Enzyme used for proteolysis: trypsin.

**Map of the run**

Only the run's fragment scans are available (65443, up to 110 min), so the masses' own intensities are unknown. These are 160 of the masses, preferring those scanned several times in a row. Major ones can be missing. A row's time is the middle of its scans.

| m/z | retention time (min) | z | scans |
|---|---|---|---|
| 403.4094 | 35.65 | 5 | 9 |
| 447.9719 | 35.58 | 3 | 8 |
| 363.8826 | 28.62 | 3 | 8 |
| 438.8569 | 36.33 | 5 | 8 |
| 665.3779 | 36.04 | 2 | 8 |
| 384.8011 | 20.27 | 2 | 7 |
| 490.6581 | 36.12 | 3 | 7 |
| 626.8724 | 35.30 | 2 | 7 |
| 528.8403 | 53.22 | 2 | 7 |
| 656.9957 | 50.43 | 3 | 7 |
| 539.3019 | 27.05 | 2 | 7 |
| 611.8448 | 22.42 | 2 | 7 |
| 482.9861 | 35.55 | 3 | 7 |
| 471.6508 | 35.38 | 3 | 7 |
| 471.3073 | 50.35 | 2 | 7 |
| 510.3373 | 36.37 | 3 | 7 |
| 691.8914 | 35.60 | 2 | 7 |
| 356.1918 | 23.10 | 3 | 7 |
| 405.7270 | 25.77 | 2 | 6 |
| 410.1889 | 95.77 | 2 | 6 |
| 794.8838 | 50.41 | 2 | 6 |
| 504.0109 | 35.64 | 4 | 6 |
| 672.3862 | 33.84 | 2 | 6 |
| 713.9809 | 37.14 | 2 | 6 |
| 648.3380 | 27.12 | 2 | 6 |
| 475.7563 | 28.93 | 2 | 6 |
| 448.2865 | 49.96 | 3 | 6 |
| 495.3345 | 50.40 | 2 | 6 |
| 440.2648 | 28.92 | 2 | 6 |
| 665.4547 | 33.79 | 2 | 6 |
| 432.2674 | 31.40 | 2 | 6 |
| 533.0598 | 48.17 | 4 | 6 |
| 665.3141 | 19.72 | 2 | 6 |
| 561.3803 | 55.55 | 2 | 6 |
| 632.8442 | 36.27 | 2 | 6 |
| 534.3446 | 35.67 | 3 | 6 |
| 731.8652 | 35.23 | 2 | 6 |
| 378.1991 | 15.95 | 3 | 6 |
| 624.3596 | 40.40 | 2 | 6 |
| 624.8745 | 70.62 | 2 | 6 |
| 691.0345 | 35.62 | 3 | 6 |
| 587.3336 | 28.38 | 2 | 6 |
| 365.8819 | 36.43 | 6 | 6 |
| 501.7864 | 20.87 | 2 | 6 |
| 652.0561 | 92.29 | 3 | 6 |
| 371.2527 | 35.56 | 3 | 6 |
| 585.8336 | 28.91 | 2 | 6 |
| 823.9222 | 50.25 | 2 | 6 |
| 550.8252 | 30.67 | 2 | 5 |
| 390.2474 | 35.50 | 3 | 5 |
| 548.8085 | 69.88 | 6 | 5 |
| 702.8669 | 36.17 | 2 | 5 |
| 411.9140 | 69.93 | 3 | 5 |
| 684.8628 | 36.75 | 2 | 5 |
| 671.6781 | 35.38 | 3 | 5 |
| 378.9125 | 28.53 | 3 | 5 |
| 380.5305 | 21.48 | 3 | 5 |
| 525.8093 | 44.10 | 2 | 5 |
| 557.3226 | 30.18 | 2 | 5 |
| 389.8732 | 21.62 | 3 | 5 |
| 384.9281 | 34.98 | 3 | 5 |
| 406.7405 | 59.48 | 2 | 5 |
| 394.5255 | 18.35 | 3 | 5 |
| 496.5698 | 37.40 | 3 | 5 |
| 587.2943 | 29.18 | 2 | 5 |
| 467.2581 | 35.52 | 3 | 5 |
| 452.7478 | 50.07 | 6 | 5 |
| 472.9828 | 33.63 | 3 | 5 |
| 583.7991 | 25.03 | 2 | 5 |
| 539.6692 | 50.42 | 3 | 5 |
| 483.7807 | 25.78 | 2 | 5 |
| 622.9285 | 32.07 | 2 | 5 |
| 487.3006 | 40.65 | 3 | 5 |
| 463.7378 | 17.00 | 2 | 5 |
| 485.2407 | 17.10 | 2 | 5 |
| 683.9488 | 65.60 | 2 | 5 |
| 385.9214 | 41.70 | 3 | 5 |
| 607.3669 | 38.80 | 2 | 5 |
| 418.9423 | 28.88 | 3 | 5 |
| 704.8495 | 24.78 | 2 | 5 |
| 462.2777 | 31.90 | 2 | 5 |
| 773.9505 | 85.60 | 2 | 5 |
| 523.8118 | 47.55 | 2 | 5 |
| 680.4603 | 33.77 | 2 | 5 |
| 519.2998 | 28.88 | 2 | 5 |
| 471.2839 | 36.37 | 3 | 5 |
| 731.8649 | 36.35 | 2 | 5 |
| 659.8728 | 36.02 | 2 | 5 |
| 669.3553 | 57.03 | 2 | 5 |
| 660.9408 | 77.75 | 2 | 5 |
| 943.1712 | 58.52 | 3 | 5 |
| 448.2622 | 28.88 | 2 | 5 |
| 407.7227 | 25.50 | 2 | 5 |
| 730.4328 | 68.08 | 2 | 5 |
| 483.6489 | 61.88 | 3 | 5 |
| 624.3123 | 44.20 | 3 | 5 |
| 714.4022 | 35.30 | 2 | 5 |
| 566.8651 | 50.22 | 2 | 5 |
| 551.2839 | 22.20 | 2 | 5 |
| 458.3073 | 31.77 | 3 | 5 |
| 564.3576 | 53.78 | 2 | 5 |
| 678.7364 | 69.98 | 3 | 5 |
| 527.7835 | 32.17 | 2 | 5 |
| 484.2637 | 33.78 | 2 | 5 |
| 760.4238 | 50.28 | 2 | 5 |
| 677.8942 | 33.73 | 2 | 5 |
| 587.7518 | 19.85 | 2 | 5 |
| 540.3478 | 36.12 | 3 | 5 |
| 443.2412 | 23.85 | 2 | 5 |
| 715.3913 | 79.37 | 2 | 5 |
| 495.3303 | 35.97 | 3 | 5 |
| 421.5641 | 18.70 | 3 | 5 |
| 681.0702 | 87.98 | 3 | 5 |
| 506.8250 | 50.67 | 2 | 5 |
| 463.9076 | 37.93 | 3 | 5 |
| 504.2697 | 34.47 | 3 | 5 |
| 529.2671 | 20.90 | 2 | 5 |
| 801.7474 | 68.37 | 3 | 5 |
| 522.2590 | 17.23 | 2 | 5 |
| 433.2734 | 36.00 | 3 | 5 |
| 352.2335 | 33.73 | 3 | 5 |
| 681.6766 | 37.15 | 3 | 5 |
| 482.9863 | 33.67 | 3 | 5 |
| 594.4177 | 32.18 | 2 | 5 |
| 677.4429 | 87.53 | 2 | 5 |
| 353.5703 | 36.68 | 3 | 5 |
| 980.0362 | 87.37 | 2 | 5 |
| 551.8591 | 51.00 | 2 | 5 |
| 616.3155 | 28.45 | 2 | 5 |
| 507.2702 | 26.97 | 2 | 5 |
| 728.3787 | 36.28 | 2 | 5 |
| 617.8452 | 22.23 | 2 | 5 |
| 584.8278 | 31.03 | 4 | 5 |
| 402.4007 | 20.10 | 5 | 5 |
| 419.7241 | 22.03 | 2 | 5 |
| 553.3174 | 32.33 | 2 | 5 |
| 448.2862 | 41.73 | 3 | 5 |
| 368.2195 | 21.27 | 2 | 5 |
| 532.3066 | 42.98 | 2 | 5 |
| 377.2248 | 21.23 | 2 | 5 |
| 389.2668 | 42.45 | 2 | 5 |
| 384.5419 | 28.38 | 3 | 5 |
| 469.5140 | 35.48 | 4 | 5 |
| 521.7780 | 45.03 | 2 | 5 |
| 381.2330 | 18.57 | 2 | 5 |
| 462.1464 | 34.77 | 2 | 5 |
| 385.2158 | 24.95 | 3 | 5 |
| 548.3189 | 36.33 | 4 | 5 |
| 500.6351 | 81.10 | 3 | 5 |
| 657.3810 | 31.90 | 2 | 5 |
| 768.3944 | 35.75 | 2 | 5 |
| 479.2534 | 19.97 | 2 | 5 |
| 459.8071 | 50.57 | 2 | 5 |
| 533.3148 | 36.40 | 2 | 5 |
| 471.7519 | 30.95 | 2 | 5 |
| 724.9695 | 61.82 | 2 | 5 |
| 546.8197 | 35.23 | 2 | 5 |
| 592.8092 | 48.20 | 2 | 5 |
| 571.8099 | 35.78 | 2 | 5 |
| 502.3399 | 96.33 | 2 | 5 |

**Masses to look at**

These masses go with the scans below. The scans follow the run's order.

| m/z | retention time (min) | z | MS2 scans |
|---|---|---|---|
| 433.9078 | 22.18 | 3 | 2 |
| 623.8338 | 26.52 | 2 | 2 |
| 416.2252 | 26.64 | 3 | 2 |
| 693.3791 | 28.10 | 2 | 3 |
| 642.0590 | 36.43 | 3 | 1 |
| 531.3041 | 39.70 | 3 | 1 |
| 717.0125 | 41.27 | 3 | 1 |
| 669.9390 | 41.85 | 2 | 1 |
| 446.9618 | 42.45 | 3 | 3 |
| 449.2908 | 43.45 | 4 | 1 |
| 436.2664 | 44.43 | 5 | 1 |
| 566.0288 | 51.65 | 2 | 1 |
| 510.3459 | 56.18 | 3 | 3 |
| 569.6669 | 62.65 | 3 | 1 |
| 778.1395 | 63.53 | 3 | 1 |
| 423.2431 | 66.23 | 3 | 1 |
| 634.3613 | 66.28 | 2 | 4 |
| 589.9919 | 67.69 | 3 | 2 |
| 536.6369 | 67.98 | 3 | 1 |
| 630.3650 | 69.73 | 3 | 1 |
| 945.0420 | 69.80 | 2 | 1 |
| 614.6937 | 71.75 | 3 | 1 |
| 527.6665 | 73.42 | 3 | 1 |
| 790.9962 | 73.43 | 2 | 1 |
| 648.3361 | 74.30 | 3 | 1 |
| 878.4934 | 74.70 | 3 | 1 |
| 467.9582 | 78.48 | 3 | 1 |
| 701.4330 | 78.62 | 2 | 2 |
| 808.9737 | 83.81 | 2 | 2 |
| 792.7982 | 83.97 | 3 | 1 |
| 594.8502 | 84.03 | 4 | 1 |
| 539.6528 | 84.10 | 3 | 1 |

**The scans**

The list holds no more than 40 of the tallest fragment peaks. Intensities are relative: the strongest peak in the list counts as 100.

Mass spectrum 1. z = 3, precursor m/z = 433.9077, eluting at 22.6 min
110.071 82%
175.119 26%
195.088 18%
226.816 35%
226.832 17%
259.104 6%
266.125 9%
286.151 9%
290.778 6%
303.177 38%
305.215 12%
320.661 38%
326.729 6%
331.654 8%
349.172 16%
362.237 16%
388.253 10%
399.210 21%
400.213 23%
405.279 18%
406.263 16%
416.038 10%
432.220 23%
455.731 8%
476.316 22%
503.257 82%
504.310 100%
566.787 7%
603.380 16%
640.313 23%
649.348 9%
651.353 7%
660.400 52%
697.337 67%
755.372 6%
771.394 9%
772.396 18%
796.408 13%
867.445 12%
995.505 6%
What each peak is: 175.119 = y1 +R, 303.177 = y2 +Q, 432.220 = y3 +Q(deam), 503.257 = y4 +A, 640.313 = y5 +H, 320.661 = y5^2, 697.337 = y6 +G, 349.172 = y6^2, 796.408 = y7 +V, 867.445 = y8 +A, 362.237 = b1 +(tmtpro)-G, 504.310 = b3 +AA, 603.380 = b4 +V, 660.400 = b5 +G, 286.151 = y2-NH3, 405.279 = a2, 476.316 = a3, 195.088 = internal-GH, 266.125 = internal-GHA, 110.071 = immonium H, 305.215 = whole tag
Match: (tmtpro)-GAAVGHAQ(deam)QR, 98%

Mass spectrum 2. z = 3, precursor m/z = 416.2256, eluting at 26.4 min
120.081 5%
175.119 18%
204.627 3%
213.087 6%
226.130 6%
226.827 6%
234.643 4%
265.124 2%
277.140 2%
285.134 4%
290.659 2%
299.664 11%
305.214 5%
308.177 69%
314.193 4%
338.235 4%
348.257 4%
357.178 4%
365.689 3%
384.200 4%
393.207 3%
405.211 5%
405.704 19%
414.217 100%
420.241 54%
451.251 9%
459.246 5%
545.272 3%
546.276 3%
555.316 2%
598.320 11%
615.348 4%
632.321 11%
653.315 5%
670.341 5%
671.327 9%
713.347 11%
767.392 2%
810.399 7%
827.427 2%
What each peak is: 175.119 = y1 +R, 234.643 = y3^2 +HR, 615.348 = y4 +F, 308.177 = y4^2, 365.689 = y5^2 +D, 827.427 = y6 +P, 414.217 = y6^2, 420.241 = b1 +(tmtpro)-D, 632.321 = b3 +PD, 314.193 = y2-NH3, 451.251 = y3-NH3, 226.130 = y3-NH3^2, 598.320 = y4-NH3, 299.664 = y4-NH3^2, 713.347 = y5-NH3, 357.178 = y5-NH3^2, 810.399 = y6-NH3, 405.211 = y6-H2O^2, 405.704 = y6-NH3^2, 213.087 = internal-PD, 285.134 = internal-FH, 653.315 = internal-PDFHR, 120.081 = immonium F, 305.214 = whole tag
Match: (tmtpro)-DPDFHRR, 99%

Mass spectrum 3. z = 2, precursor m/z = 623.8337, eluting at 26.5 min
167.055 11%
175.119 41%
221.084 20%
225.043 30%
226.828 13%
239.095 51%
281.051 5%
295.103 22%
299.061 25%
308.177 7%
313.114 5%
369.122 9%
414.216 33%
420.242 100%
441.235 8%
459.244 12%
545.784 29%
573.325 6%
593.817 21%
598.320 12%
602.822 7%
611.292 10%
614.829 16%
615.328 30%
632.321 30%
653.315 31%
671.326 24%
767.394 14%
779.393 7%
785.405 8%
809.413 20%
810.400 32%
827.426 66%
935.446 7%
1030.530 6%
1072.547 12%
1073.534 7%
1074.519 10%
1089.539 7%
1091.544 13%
Same neutral mass as scan 2, in a different charge state and at about the same time. Recurring here: scan 2's b1, b3, y1, y4^2, y6 and y6^2.
What each peak is: 175.119 = y1 +R, 308.177 = y4^2 +FHR, 827.426 = y6 +PD, 414.216 = y6^2, 420.242 = b1 +(tmtpro)-D, 632.321 = b3 +PD, 779.393 = b4 +F, 1072.547 = b6 +HR, 598.320 = y4-NH3, 809.413 = y6-H2O, 810.400 = y6-NH3, 614.829 = precursor-H2O^2, 441.235 = internal-FHR, 653.315 = internal-PDFHR
Match: (tmtpro)-DPDFHRR, 75% / other, 25%

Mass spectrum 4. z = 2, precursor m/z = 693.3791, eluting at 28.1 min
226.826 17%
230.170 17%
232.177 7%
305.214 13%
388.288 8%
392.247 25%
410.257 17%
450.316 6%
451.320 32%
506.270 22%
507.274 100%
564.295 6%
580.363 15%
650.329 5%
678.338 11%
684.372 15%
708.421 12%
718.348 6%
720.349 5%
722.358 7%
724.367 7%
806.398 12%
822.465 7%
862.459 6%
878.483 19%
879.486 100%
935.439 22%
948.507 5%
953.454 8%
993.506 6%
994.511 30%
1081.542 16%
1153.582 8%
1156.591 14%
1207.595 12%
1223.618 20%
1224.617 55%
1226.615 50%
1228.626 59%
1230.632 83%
What each peak is: 451.320 = y1 +K(tmtpro), 580.363 = y2 +E, 708.421 = y3 +Q, 822.465 = y4 +N, 879.486 = y5 +G, 994.511 = y6 +N(deam), 392.247 = b1 +(tmtpro)-S, 507.274 = b2 +N(deam), 564.295 = b3 +G, 678.338 = b4 +N, 806.398 = b5 +Q, 935.439 = b6 +E, 862.459 = y5-NH3, 684.372 = precursor-H2O^2, 305.214 = whole tag
Match: (tmtpro)-SN(deam)GNQEK(tmtpro), 99%

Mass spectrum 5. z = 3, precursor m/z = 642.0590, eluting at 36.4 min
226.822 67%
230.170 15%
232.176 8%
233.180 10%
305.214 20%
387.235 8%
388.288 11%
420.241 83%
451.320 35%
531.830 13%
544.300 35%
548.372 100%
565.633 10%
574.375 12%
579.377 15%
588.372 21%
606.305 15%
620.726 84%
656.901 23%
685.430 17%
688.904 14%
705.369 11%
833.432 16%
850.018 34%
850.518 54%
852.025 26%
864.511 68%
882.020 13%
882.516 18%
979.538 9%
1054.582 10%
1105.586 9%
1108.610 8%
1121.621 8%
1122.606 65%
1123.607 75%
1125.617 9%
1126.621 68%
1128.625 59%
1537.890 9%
What each peak is: 451.320 = y1 +K(tmtpro), 548.372 = y2 +P, 685.430 = y3 +H, 688.904 = b6^2, 620.726 = precursor-CH4SO^3, 305.214 = whole tag
Match: (tmtpro)-M(ox)K(tmtpro)QNLHPK(tmtpro), 60% / (tmtpro)-M(ox)K(tmtpro)QNIHPK(tmtpro), 30%
Mass alone cannot separate the I and L versions.

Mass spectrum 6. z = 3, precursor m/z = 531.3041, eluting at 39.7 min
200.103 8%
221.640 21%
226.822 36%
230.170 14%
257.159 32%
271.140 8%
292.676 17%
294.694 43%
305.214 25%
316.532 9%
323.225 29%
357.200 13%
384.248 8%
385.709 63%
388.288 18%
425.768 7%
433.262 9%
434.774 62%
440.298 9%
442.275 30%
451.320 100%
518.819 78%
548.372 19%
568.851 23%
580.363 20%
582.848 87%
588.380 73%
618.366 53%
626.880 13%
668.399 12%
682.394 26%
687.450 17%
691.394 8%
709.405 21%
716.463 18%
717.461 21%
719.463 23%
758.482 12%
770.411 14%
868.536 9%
What each peak is: 451.320 = y1 +K(tmtpro), 580.363 = y2 +E, 709.405 = y3 +E, 442.275 = b1 +(tmtpro)-H, 221.640 = b1^2, 257.159 = b2^2 +A, 292.676 = b3^2 +A, 357.200 = b4^2 +Q(deam), 770.411 = b5 +G, 385.709 = b5^2, 691.394 = y3-H2O, 305.214 = whole tag
Match: (tmtpro)-HAAQ(deam)GLEEK(tmtpro), 99%

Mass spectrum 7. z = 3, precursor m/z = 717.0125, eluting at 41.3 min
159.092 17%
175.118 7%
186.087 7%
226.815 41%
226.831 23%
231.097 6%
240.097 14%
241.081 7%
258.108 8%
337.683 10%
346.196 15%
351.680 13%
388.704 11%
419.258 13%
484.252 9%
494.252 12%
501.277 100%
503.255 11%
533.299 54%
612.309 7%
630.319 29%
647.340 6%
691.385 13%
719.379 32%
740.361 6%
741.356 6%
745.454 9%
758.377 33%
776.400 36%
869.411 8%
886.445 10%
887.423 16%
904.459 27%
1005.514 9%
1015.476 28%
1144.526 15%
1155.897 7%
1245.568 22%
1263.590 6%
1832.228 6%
What each peak is: 175.118 = y1 +R, 501.277 = y5, 630.319 = y6 +E, 758.377 = y7 +Q, 886.445 = y8 +Q, 1015.476 = y9 +Q(deam), 1144.526 = y10 +E, 1245.568 = y11 +T, 419.258 = b1 +(tmtpro)-N, 533.299 = b2 +N, 719.379 = b3 +W, 776.400 = b4 +G, 904.459 = b5 +Q, 1005.514 = b6 +T, 1263.590 = b8 +EQ(deam), 484.252 = y5-NH3, 612.309 = y6-H2O, 740.361 = y7-H2O, 741.356 = y7-NH3, 869.411 = y8-NH3, 691.385 = a3, 186.087 = internal-GQ, 231.097 = internal-TE, 258.108 = internal-Q(deam)Q, 159.092 = immonium W
Match: (tmtpro)-NNWGQTEQ(deam)QQEPSAAR, 80% / (tmtpro)-NNWGQTEQQ(deam)QEPSAAR, 15%
The site of the modification is ambiguous.

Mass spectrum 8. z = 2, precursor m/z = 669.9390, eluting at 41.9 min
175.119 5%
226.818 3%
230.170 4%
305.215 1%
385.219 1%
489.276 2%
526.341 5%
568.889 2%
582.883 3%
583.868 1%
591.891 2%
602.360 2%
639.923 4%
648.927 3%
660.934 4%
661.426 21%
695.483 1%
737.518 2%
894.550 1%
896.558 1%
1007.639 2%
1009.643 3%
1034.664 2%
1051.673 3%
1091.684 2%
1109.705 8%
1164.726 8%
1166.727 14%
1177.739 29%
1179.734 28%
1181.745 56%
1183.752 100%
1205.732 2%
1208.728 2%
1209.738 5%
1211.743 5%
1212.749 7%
What each peak is: 175.119 = y1 +R, 489.276 = y5, 602.360 = y6 +L, 737.518 = b1 +(tmtpro)-K(tmtpro), 1051.673 = b5, 526.341 = b5^2, 582.883 = b6^2 +I, 385.219 = y4-NH3, 660.934 = precursor-H2O^2, 661.426 = precursor-NH3^2, 305.215 = whole tag
Match: (tmtpro)-K(tmtpro)LSGGIR, 85% / other, 15%

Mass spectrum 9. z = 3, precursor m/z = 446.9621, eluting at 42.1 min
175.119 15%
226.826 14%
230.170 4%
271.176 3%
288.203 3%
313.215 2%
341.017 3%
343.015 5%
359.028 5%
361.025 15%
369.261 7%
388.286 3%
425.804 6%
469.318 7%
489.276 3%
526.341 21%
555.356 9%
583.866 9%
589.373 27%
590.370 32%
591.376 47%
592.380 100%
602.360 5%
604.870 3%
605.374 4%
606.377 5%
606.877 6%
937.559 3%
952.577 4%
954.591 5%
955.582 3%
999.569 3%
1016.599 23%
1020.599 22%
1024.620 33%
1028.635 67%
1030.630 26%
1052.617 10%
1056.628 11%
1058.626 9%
The same neutral mass as scan 8, in a different charge state and at about the same time. Recurring here: scan 8's b5^2, y1, y5 and y6.
What each peak is: 175.119 = y1 +R, 288.203 = y2 +I, 489.276 = y5 +SGG, 602.360 = y6 +L, 369.261 = b1^2 +(tmtpro)-K(tmtpro), 425.804 = b2^2 +L, 469.318 = b3^2 +S, 526.341 = b5^2 +GG, 271.176 = y2-NH3
Match: (tmtpro)-K(tmtpro)LSGGIR, 85% / other, 15%

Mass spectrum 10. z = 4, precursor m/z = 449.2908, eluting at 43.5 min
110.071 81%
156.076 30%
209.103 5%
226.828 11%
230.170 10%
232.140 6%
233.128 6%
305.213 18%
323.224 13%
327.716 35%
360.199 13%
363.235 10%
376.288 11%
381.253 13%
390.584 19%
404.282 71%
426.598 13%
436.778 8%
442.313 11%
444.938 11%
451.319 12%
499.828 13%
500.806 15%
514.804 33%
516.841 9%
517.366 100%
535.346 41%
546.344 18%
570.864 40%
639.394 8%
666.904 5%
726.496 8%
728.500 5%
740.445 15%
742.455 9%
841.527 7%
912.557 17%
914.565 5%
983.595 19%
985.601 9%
What each peak is: 451.319 = y1 +K(tmtpro), 442.313 = y2^2 +K(tmtpro), 499.828 = y3^2 +D, 535.346 = y4^2 +A, 570.864 = y5^2 +A, 639.394 = y6^2 +H, 426.598 = y6^3, 404.282 = b1 +(tmtpro)-V, 517.366 = b2 +I, 327.716 = b3^2 +H, 363.235 = b4^2 +A, 376.288 = a1, 209.103 = internal-HA, 110.071 = immonium H, 305.213 = whole tag
Match: (tmtpro)-VIHAADK(tmtpro)K(tmtpro), 99%

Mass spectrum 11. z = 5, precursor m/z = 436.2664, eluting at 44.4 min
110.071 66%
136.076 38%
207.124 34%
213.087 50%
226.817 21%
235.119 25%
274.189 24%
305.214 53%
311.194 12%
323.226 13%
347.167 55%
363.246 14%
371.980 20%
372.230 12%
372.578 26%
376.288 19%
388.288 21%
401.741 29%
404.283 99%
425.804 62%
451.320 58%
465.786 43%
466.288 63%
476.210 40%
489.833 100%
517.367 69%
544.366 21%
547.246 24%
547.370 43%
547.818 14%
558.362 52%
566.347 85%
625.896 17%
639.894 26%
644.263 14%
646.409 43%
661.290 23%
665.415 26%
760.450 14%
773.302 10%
What each peak is: 451.320 = y1 +K(tmtpro), 566.347 = y2 +D, 665.415 = y3 +V, 401.741 = y4^2 +H, 425.804 = b2^2 +(tmtpro)-IK(tmtpro), 489.833 = b3^2 +Q, 558.362 = b4^2 +H, 372.578 = b4^3, 639.894 = b5^2 +Y, 110.071 = immonium H, 136.076 = immonium Y, 305.214 = whole tag
Match: (tmtpro)-IK(tmtpro)QHYPHVDK(tmtpro), 99%

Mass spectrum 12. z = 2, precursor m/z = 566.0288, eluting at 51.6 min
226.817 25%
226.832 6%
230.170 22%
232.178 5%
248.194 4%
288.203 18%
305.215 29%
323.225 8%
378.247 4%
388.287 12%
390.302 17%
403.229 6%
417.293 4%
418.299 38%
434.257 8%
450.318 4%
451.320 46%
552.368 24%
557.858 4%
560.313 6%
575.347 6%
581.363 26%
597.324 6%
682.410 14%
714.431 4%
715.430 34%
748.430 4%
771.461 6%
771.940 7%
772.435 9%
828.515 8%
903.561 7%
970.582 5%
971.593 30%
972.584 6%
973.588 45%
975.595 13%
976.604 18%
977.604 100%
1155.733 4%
What each peak is: -
Match: no confident match

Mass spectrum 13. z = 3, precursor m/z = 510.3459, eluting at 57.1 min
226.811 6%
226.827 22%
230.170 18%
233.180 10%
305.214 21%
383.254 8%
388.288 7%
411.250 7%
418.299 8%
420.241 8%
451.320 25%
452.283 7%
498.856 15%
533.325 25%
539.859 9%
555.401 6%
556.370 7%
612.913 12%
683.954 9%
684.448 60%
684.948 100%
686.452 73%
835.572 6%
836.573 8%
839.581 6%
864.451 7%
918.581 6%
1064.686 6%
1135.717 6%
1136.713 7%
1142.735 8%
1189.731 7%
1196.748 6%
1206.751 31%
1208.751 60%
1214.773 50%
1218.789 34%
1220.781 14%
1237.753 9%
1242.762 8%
What each peak is: -
Match: no confident match

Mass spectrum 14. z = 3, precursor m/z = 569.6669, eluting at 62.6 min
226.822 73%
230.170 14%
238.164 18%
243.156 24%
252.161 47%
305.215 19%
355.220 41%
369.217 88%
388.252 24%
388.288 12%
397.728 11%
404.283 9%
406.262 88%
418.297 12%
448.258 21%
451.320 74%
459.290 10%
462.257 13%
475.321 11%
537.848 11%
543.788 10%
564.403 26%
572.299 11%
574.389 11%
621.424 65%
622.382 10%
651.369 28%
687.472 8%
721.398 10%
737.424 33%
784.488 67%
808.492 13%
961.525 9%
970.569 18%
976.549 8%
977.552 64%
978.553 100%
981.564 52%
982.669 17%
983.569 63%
What each peak is: 451.320 = y1 +K(tmtpro), 564.403 = y2 +L, 621.424 = y3 +G, 784.488 = y4 +Y, 970.569 = y5 +W, 651.369 = y8^2 +PPH, 406.262 = b1 +(tmtpro)-T, 737.424 = b4 +PPH, 369.217 = b4^2, 462.257 = b5^2 +W, 543.788 = b6^2 +Y, 572.299 = b7^2 +G, 475.321 = a2, 305.215 = whole tag
Match: (tmtpro)-TPPHWYGLK(tmtpro), 99%

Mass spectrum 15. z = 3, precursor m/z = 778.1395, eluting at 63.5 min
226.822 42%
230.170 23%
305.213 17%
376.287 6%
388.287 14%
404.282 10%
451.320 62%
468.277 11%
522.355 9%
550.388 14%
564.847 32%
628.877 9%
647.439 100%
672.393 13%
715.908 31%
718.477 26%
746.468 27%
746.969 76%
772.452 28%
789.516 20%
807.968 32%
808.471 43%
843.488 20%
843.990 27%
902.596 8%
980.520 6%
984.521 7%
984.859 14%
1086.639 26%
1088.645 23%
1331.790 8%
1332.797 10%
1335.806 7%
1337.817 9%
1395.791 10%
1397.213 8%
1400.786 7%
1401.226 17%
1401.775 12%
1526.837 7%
What each peak is: 451.320 = y1 +K(tmtpro), 550.388 = y2 +V, 647.439 = y3 +P, 718.477 = y4 +A, 789.516 = y5 +A, 902.596 = y6 +L, 468.277 = b1 +(tmtpro)-Y, 564.847 = b4^2 +K(tmtpro)LD, 628.877 = b5^2 +Q, 672.393 = b6^2 +S, 715.908 = b7^2 +S, 772.452 = b8^2 +L, 807.968 = b9^2 +A, 843.488 = b10^2 +A, 305.213 = whole tag, 808.471 = b9^2 isotope, 843.990 = b10^2 isotope
Match: (tmtpro)-YK(tmtpro)LDQSSLAAPVK(tmtpro), 99%

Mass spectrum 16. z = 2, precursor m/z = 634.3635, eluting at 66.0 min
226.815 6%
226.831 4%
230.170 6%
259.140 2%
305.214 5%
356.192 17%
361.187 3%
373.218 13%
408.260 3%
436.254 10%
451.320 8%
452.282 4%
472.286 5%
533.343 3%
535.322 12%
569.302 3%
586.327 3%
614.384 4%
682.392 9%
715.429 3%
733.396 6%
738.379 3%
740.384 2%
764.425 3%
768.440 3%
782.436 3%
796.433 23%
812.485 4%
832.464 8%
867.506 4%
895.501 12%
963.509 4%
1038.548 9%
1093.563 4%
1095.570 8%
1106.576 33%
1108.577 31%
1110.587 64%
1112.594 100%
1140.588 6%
What each peak is: 373.218 = y3 +PTR, 472.286 = y4 +V, 586.327 = y5 +N, 733.396 = y6 +F, 832.464 = y7 +V, 436.254 = b1 +(tmtpro)-M, 535.322 = b2 +V, 682.392 = b3 +F, 796.433 = b4 +N, 895.501 = b5 +V, 259.140 = y2-NH3, 356.192 = y3-NH3, 569.302 = y5-NH3, 408.260 = a1, 768.440 = a4, 867.506 = a5, 361.187 = internal-VFN, 305.214 = whole tag
Match: (tmtpro)-MVFNVPTR, 99%

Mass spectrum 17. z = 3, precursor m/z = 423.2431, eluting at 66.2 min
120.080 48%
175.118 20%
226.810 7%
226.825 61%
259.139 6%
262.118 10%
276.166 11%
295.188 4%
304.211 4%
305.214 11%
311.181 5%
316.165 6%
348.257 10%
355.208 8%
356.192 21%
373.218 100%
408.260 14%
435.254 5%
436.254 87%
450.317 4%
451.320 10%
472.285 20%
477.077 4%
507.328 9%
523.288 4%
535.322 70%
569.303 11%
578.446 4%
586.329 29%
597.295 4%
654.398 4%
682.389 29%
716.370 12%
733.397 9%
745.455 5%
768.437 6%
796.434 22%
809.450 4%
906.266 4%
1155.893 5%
Same neutral mass as scan 16, in a different charge state and at about the same time. Shared peaks include scan 16's b1, b2, b3, b4, y3, y4, y5 and y6.
What each peak is: 175.118 = y1 +R, 276.166 = y2 +T, 373.218 = y3 +P, 472.285 = y4 +V, 586.329 = y5 +N, 733.397 = y6 +F, 436.254 = b1 +(tmtpro)-M, 535.322 = b2 +V, 682.389 = b3 +F, 796.434 = b4 +N, 259.139 = y2-NH3, 355.208 = y3-H2O, 356.192 = y3-NH3, 569.303 = y5-NH3, 716.370 = y6-NH3, 408.260 = a1, 507.328 = a2, 654.398 = a3, 768.437 = a4, 262.118 = internal-FN, 120.080 = immonium F, 305.214 = whole tag
Match: (tmtpro)-MVFNVPTR, 99%

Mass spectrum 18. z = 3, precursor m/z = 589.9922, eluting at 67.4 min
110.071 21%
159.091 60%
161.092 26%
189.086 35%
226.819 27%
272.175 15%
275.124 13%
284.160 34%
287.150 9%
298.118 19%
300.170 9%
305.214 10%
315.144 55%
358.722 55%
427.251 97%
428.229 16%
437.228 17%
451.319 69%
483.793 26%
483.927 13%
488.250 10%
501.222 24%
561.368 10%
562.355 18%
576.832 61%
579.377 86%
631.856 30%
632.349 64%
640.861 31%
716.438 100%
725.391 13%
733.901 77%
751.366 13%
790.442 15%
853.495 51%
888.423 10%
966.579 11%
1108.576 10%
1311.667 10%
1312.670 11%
What each peak is: 451.319 = y1 +K(tmtpro), 579.377 = y2 +Q, 716.438 = y3 +H, 358.722 = y3^2, 853.495 = y4 +H, 427.251 = y4^2, 966.579 = y5 +I, 483.793 = y5^2, 576.832 = y6^2 +W, 640.861 = y7^2 +Q, 733.901 = y8^2 +W, 790.442 = y9^2 +I, 189.086 = b2 +TS, 488.250 = b4 +IW, 561.368 = y2-H2O, 562.355 = y2-NH3, 632.349 = y7-NH3^2, 725.391 = y8-NH3^2, 284.160 = b3-H2O, 161.092 = a2, 272.175 = internal-IW-CO, 275.124 = internal-HH, 287.150 = internal-WQ-CO, 300.170 = internal-IW, 315.144 = internal-WQ, 428.229 = internal-IWQ, 437.228 = internal-WIH, 501.222 = internal-WQW, 110.071 = immonium H, 159.091 = immonium W, 305.214 = whole tag
Match: TSIWQWIHHQK(tmtpro), 99%

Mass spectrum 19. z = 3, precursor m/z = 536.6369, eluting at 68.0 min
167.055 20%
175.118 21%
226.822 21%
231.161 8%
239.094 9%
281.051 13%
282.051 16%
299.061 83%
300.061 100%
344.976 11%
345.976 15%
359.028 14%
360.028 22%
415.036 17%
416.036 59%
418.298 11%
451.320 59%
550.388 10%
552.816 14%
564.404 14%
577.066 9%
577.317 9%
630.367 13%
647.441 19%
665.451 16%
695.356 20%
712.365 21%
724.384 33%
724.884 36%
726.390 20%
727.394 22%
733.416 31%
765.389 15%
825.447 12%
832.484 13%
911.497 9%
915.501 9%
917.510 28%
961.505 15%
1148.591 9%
What each peak is: 175.118 = y1 +R, 765.389 = y6, 961.505 = y8 +PV, 231.161 = b1^2 +(tmtpro)-R, 552.816 = b6^2, 630.367 = b2-NH3
Match: (tmtpro)-RWPVFNVTER, 90%

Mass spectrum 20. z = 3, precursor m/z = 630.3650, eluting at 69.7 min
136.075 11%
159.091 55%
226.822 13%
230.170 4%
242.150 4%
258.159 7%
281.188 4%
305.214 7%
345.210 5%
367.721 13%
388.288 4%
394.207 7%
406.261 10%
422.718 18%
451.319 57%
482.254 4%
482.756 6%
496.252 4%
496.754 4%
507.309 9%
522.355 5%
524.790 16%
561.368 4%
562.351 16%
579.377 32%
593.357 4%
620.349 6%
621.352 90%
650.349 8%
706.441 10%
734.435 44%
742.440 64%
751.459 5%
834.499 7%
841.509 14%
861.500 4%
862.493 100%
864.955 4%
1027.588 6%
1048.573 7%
What each peak is: 451.319 = y1 +K(tmtpro), 579.377 = y2 +Q, 742.440 = y3 +Y, 841.509 = y4 +V, 1027.588 = y5 +W, 406.261 = b1 +(tmtpro)-T, 507.309 = b2 +T, 621.352 = b3 +N, 734.435 = b4 +I, 862.493 = b5 +Q, 1048.573 = b6 +W, 561.368 = y2-H2O, 562.351 = y2-NH3, 593.357 = a3, 706.441 = a4, 834.499 = a5, 242.150 = internal-IQ, 136.075 = immonium Y, 159.091 = immonium W, 305.214 = whole tag
Match: (tmtpro)-TTNIQWVYQK(tmtpro), 99%

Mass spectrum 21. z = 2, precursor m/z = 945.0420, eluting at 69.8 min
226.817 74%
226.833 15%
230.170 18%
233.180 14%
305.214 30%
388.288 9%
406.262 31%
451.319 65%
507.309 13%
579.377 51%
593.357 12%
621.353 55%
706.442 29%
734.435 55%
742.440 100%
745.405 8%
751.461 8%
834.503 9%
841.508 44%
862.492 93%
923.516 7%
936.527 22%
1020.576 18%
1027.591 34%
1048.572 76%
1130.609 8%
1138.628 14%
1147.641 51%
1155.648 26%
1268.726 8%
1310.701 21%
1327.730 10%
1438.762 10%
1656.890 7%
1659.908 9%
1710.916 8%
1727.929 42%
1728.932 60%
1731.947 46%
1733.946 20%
Same neutral mass as scan 20, at another charge and at about the same time. Recurring here: that scan's b4, b5, b6, y1, y2, y3, y4 and y5.
What each peak is: 451.319 = y1 +K(tmtpro), 579.377 = y2 +Q, 742.440 = y3 +Y, 841.508 = y4 +V, 1027.591 = y5 +W, 1155.648 = y6 +Q, 1268.726 = y7 +I, 406.262 = b1 +(tmtpro)-T, 507.309 = b2 +T, 621.353 = b3 +N, 734.435 = b4 +I, 862.492 = b5 +Q, 1048.572 = b6 +W, 1147.641 = b7 +V, 1310.701 = b8 +Y, 1438.762 = b9 +Q, 1138.628 = y6-NH3, 1130.609 = b7-NH3, 593.357 = a3, 706.442 = a4, 834.503 = a5, 1020.576 = a6, 936.527 = precursor-NH3^2, 305.214 = whole tag
Match: (tmtpro)-TTNIQWVYQK(tmtpro), 99%

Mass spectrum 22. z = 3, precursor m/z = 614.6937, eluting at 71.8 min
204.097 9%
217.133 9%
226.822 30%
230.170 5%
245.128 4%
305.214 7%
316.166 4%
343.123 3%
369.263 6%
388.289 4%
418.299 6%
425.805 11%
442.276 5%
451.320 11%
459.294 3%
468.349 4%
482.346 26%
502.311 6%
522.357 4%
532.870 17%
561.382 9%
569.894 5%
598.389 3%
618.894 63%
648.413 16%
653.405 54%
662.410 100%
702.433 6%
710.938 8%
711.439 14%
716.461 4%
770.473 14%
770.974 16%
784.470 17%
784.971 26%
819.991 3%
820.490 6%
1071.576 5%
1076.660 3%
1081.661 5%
What each peak is: 204.097 = y2 +AN, 369.263 = b1^2 +(tmtpro)-K(tmtpro), 425.805 = b2^2 +L, 482.346 = b3^2 +L, 532.870 = b4^2 +T, 561.382 = b5^2 +G, 618.894 = b6^2 +D, 662.410 = b7^2 +S, 710.938 = b8^2 +P, 784.470 = b9^2 +F, 819.991 = b10^2 +A, 653.405 = b7-H2O^2, 217.133 = internal-PF-CO, 245.128 = internal-PF, 316.166 = internal-PFA, 305.214 = whole tag, 784.971 = b9^2 isotope, 820.490 = b10^2 isotope
Match: (tmtpro)-K(tmtpro)LLTGDSPFAAN, 99%

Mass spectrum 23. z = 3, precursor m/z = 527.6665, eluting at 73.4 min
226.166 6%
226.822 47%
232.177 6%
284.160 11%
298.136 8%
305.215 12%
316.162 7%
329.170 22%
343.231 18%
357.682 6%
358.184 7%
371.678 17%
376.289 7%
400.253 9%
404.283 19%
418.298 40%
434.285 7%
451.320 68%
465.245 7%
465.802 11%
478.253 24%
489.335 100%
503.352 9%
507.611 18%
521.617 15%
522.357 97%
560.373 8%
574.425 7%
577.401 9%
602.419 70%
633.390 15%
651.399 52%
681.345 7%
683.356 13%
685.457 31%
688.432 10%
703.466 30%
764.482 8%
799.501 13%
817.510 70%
What each peak is: 451.320 = y1 +K(tmtpro), 226.166 = y1^2, 522.357 = y2 +A, 651.399 = y3 +E, 764.482 = y4 +L, 418.298 = b1 +(tmtpro)-L, 489.335 = b2 +A, 602.419 = b3 +L, 703.466 = b4 +T, 817.510 = b5 +N, 633.390 = y3-H2O, 685.457 = b4-H2O, 799.501 = b5-H2O, 574.425 = a3, 305.215 = whole tag
Match: (tmtpro)-LALTNLEAK(tmtpro), 99%

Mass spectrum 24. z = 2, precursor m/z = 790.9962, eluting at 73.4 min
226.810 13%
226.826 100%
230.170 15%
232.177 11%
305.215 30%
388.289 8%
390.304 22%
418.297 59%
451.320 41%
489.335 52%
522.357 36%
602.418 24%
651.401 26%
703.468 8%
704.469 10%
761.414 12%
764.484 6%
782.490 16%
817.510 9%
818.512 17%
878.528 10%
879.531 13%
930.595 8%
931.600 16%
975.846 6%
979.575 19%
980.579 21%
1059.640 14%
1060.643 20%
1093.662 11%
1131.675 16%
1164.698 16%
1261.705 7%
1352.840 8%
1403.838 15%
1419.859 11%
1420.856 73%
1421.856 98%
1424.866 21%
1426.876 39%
The same neutral mass as scan 23, at another charge and at about the same time. Shared peaks include that scan's b2, b3, b4, b5, y1, y2, y3 and y4.
What each peak is: 451.320 = y1 +K(tmtpro), 522.357 = y2 +A, 651.401 = y3 +E, 764.484 = y4 +L, 878.528 = y5 +N, 979.575 = y6 +T, 418.297 = b1 +(tmtpro)-L, 489.335 = b2 +A, 602.418 = b3 +L, 703.468 = b4 +T, 817.510 = b5 +N, 930.595 = b6 +L, 1059.640 = b7 +E, 390.304 = a1, 782.490 = precursor-NH3^2, 305.215 = whole tag, 980.579 = y6 isotope
Match: (tmtpro)-LALTNLEAK(tmtpro), 99%

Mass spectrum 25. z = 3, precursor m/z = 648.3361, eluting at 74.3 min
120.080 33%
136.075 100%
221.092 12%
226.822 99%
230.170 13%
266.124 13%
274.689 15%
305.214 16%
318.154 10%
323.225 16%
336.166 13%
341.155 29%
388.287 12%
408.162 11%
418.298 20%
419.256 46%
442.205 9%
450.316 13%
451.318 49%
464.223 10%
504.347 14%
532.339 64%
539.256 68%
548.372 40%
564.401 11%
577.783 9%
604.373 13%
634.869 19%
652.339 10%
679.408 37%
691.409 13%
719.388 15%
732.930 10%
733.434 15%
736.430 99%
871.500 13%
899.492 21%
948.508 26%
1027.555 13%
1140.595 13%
What each peak is: 341.155 = y3 +HQG, 442.205 = y4 +T, 539.256 = y5 +P, 652.339 = y6 +I, 419.256 = b1 +(tmtpro)-N, 532.339 = b2 +I, 679.408 = b3 +F, 736.430 = b4 +G, 899.492 = b5 +Y, 1027.555 = b6 +Q, 504.347 = a2, 871.500 = a5, 221.092 = internal-GY, 266.124 = internal-HQ, 318.154 = internal-PTH-H2O, 336.166 = internal-PTH, 464.223 = internal-PTHQ, 120.080 = immonium F, 136.075 = immonium Y, 305.214 = whole tag
Match: (tmtpro)-NIFGYQYTIPTHQG, 99%

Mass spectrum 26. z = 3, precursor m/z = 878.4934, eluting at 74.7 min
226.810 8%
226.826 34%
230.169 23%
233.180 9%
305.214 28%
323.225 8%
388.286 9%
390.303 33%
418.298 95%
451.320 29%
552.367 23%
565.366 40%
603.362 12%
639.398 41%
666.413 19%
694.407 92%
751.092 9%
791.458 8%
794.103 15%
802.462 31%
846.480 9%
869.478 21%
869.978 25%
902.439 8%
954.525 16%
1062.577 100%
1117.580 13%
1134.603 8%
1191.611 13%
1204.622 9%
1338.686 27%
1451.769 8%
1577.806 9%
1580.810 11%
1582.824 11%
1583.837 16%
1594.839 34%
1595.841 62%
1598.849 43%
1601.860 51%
What each peak is: -
Match: no peptide assigned

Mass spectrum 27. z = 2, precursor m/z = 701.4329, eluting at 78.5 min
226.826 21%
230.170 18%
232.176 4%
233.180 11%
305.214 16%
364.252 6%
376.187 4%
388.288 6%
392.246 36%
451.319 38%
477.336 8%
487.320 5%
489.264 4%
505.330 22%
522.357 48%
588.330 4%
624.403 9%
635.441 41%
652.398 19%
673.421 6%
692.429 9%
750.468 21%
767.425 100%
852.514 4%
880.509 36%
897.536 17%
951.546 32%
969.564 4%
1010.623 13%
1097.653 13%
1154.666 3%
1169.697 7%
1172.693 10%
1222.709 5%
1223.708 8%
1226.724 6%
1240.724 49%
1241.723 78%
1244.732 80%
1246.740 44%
What each peak is: 451.319 = y1 +K(tmtpro), 522.357 = y2 +A, 635.441 = y3 +I, 750.468 = y4 +D, 897.536 = y5 +F, 1010.623 = y6 +L, 392.246 = b1 +(tmtpro)-S, 505.330 = b2 +L, 652.398 = b3 +F, 767.425 = b4 +D, 880.509 = b5 +I, 951.546 = b6 +A, 487.320 = b2-H2O, 364.252 = a1, 477.336 = a2, 624.403 = a3, 852.514 = a5, 692.429 = precursor-H2O^2, 376.187 = internal-LFD, 305.214 = whole tag
Match: (tmtpro)-SLFDIAK(tmtpro), 50% / (tmtpro)-SIFDLAK(tmtpro), 50%
Mass alone cannot separate the I and L versions.

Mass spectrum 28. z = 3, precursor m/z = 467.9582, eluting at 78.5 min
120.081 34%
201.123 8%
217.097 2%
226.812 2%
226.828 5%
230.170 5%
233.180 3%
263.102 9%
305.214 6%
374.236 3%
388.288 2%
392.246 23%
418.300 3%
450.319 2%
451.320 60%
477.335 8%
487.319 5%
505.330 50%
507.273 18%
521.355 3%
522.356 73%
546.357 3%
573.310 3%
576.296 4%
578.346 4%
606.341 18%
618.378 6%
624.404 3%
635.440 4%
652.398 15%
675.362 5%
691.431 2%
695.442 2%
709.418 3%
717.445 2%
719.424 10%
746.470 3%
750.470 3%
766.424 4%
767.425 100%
What each peak is: 451.320 = y1 +K(tmtpro), 522.356 = y2 +A, 635.440 = y3 +I, 750.470 = y4 +D, 392.246 = b1 +(tmtpro)-S, 505.330 = b2 +L, 652.398 = b3 +F, 767.425 = b4 +D, 487.319 = b2-H2O, 477.335 = a2, 624.404 = a3, 263.102 = internal-FD, 120.081 = immonium F, 305.214 = whole tag
Match: (tmtpro)-SLFDIAK(tmtpro), 50% / (tmtpro)-SIFDLAK(tmtpro), 50%
Mass alone cannot separate the I and L versions.

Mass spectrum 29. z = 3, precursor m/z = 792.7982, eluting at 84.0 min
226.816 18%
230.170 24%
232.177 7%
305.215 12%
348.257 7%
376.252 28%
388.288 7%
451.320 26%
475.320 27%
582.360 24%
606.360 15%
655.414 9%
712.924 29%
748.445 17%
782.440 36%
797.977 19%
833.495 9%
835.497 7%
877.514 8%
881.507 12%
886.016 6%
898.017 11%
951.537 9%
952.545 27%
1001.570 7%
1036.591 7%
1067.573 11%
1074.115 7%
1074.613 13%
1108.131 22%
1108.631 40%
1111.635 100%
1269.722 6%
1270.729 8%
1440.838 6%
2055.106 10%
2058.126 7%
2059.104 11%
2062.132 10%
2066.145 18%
What each peak is: 451.320 = y1 +K(tmtpro), 582.360 = y2 +M, 782.440 = y4 +AE, 881.507 = y5 +V, 952.545 = y6 +A, 1067.573 = y7 +D, 835.497 = y10^2 +GLK(tmtpro), 886.016 = y11^2 +T, 951.537 = y12^2 +M, 376.252 = b1 +(tmtpro)-A, 475.320 = b2 +V, 606.360 = b3 +M, 877.514 = b6 +TGL, 655.414 = b7^2 +K(tmtpro), 712.924 = b8^2 +D, 748.445 = b9^2 +A, 797.977 = b10^2 +V, 833.495 = b11^2 +A, 898.017 = b12^2 +E, 348.257 = a1, 305.215 = whole tag
Match: (tmtpro)-AVMTGLK(tmtpro)DAVAEMK(tmtpro), 99%

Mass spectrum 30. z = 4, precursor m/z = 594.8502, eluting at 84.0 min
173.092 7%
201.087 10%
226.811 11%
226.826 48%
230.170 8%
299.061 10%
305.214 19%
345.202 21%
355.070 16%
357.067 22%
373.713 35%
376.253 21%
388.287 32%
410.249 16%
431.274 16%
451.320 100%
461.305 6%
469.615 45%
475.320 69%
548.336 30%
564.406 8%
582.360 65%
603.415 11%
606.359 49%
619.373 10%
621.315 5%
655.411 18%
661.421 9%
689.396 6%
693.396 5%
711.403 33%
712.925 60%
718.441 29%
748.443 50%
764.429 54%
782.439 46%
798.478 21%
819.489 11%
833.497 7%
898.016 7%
Same neutral mass as scan 29, at another charge and at about the same time. Recurring here: that scan's b7^2, b8^2, b9^2, b11^2, b12^2, y1, y2 and y4.
What each peak is: 451.320 = y1 +K(tmtpro), 582.360 = y2 +M, 711.403 = y3 +E, 782.439 = y4 +A, 376.253 = b1 +(tmtpro)-A, 475.320 = b2 +V, 606.359 = b3 +M, 764.429 = b5 +TG, 655.411 = b7^2 +LK(tmtpro), 712.925 = b8^2 +D, 748.443 = b9^2 +A, 833.497 = b11^2 +VA, 898.016 = b12^2 +E, 693.396 = y3-H2O, 689.396 = b4-H2O, 173.092 = internal-AE-CO, 201.087 = internal-AE, 548.336 = internal-K(tmtpro)D, 603.415 = internal-GLK(tmtpro), 619.373 = internal-K(tmtpro)DA, 661.421 = internal-LK(tmtpro)D, 718.441 = internal-GLK(tmtpro)D, 305.214 = whole tag
Match: (tmtpro)-AVMTGLK(tmtpro)DAVAEMK(tmtpro), 99%

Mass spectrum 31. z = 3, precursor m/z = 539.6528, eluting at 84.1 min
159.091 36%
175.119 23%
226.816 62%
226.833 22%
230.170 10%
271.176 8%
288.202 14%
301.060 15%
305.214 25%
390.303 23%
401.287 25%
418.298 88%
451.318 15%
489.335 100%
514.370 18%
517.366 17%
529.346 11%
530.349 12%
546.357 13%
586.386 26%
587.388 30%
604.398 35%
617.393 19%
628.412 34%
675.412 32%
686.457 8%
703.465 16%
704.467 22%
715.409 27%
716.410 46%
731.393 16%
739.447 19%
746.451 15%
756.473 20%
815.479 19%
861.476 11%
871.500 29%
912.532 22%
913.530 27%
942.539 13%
What each peak is: 175.119 = y1 +R, 288.202 = y2 +L, 401.287 = y3 +L, 514.370 = y4 +L, 628.412 = y5 +N, 756.473 = y6 +Q, 871.500 = y7 +D, 942.539 = y8 +A, 418.298 = b1 +(tmtpro)-I, 489.335 = b2 +A, 675.412 = b3 +W, 746.451 = b4 +A, 861.476 = b5 +D, 271.176 = y2-NH3, 739.447 = y6-NH3, 390.303 = a1, 159.091 = immonium W, 305.214 = whole tag
Match: (tmtpro)-IAWADQNLLLR, 99%

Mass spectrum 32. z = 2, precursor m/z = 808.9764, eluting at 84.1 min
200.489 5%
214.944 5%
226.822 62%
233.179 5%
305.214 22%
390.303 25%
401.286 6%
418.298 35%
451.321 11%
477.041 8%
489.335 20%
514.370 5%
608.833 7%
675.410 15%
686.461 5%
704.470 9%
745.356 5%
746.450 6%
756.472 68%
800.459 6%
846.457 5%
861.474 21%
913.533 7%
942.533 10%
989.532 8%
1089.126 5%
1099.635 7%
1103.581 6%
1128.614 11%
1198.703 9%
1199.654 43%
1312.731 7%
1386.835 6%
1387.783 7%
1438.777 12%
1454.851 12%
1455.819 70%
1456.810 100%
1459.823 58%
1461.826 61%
Same neutral mass as scan 31, at another charge and at about the same time. Recurring here: that scan's b2, b3, b4, b5, y3, y4, y6 and y8.
What each peak is: 401.286 = y3 +LLR, 514.370 = y4 +L, 756.472 = y6 +QN, 942.533 = y8 +AD, 1128.614 = y9 +W, 1199.654 = y10 +A, 418.298 = b1 +(tmtpro)-I, 489.335 = b2 +A, 675.410 = b3 +W, 746.450 = b4 +A, 861.474 = b5 +D, 989.532 = b6 +Q, 1103.581 = b7 +N, 1312.731 = b9-NH3, 390.303 = a1, 800.459 = precursor-NH3^2, 305.214 = whole tag
Match: (tmtpro)-IAWADQNLLLR, 99%

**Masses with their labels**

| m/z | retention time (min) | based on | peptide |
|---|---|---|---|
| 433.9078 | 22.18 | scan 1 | (tmtpro)-GAAVGHAQ(deam)QR |
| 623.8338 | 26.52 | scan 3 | (tmtpro)-DPDFHRR (uncertain) |
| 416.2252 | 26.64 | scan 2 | (tmtpro)-DPDFHRR |
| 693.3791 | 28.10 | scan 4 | (tmtpro)-SN(deam)GNQEK(tmtpro) |
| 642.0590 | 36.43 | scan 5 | (tmtpro)-M(ox)K(tmtpro)QNLHPK(tmtpro) (I or L uncertain) |
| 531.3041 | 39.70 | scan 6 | (tmtpro)-HAAQ(deam)GLEEK(tmtpro) |
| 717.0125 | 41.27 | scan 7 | (tmtpro)-NNWGQTEQ(deam)QQEPSAAR (site uncertain) |
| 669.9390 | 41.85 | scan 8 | (tmtpro)-K(tmtpro)LSGGIR |
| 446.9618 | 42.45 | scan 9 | (tmtpro)-K(tmtpro)LSGGIR |
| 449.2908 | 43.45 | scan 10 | (tmtpro)-VIHAADK(tmtpro)K(tmtpro) |
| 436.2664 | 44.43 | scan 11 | (tmtpro)-IK(tmtpro)QHYPHVDK(tmtpro) |
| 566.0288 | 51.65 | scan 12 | unlabelled |
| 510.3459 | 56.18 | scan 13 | unlabelled |
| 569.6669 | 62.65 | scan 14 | (tmtpro)-TPPHWYGLK(tmtpro) |
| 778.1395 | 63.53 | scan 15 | (tmtpro)-YK(tmtpro)LDQSSLAAPVK(tmtpro) |
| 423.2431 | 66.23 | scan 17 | (tmtpro)-MVFNVPTR |
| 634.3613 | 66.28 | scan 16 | (tmtpro)-MVFNVPTR |
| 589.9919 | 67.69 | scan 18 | TSIWQWIHHQK(tmtpro) |
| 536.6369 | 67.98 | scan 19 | (tmtpro)-RWPVFNVTER |
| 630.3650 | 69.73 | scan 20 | (tmtpro)-TTNIQWVYQK(tmtpro) |
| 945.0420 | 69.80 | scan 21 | (tmtpro)-TTNIQWVYQK(tmtpro) |
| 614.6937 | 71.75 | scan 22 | (tmtpro)-K(tmtpro)LLTGDSPFAAN |
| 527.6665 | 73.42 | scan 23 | (tmtpro)-LALTNLEAK(tmtpro) |
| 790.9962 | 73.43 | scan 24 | (tmtpro)-LALTNLEAK(tmtpro) |
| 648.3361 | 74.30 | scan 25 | (tmtpro)-NIFGYQYTIPTHQG |
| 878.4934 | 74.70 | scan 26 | unlabelled |
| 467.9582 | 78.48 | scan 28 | (tmtpro)-SLFDIAK(tmtpro) (I or L uncertain) |
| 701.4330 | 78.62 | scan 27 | (tmtpro)-SLFDIAK(tmtpro) (I or L uncertain) |
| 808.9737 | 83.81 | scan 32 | (tmtpro)-IAWADQNLLLR |
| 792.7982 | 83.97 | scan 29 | (tmtpro)-AVMTGLK(tmtpro)DAVAEMK(tmtpro) |
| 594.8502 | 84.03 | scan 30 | (tmtpro)-AVMTGLK(tmtpro)DAVAEMK(tmtpro) |
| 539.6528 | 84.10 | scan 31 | (tmtpro)-IAWADQNLLLR |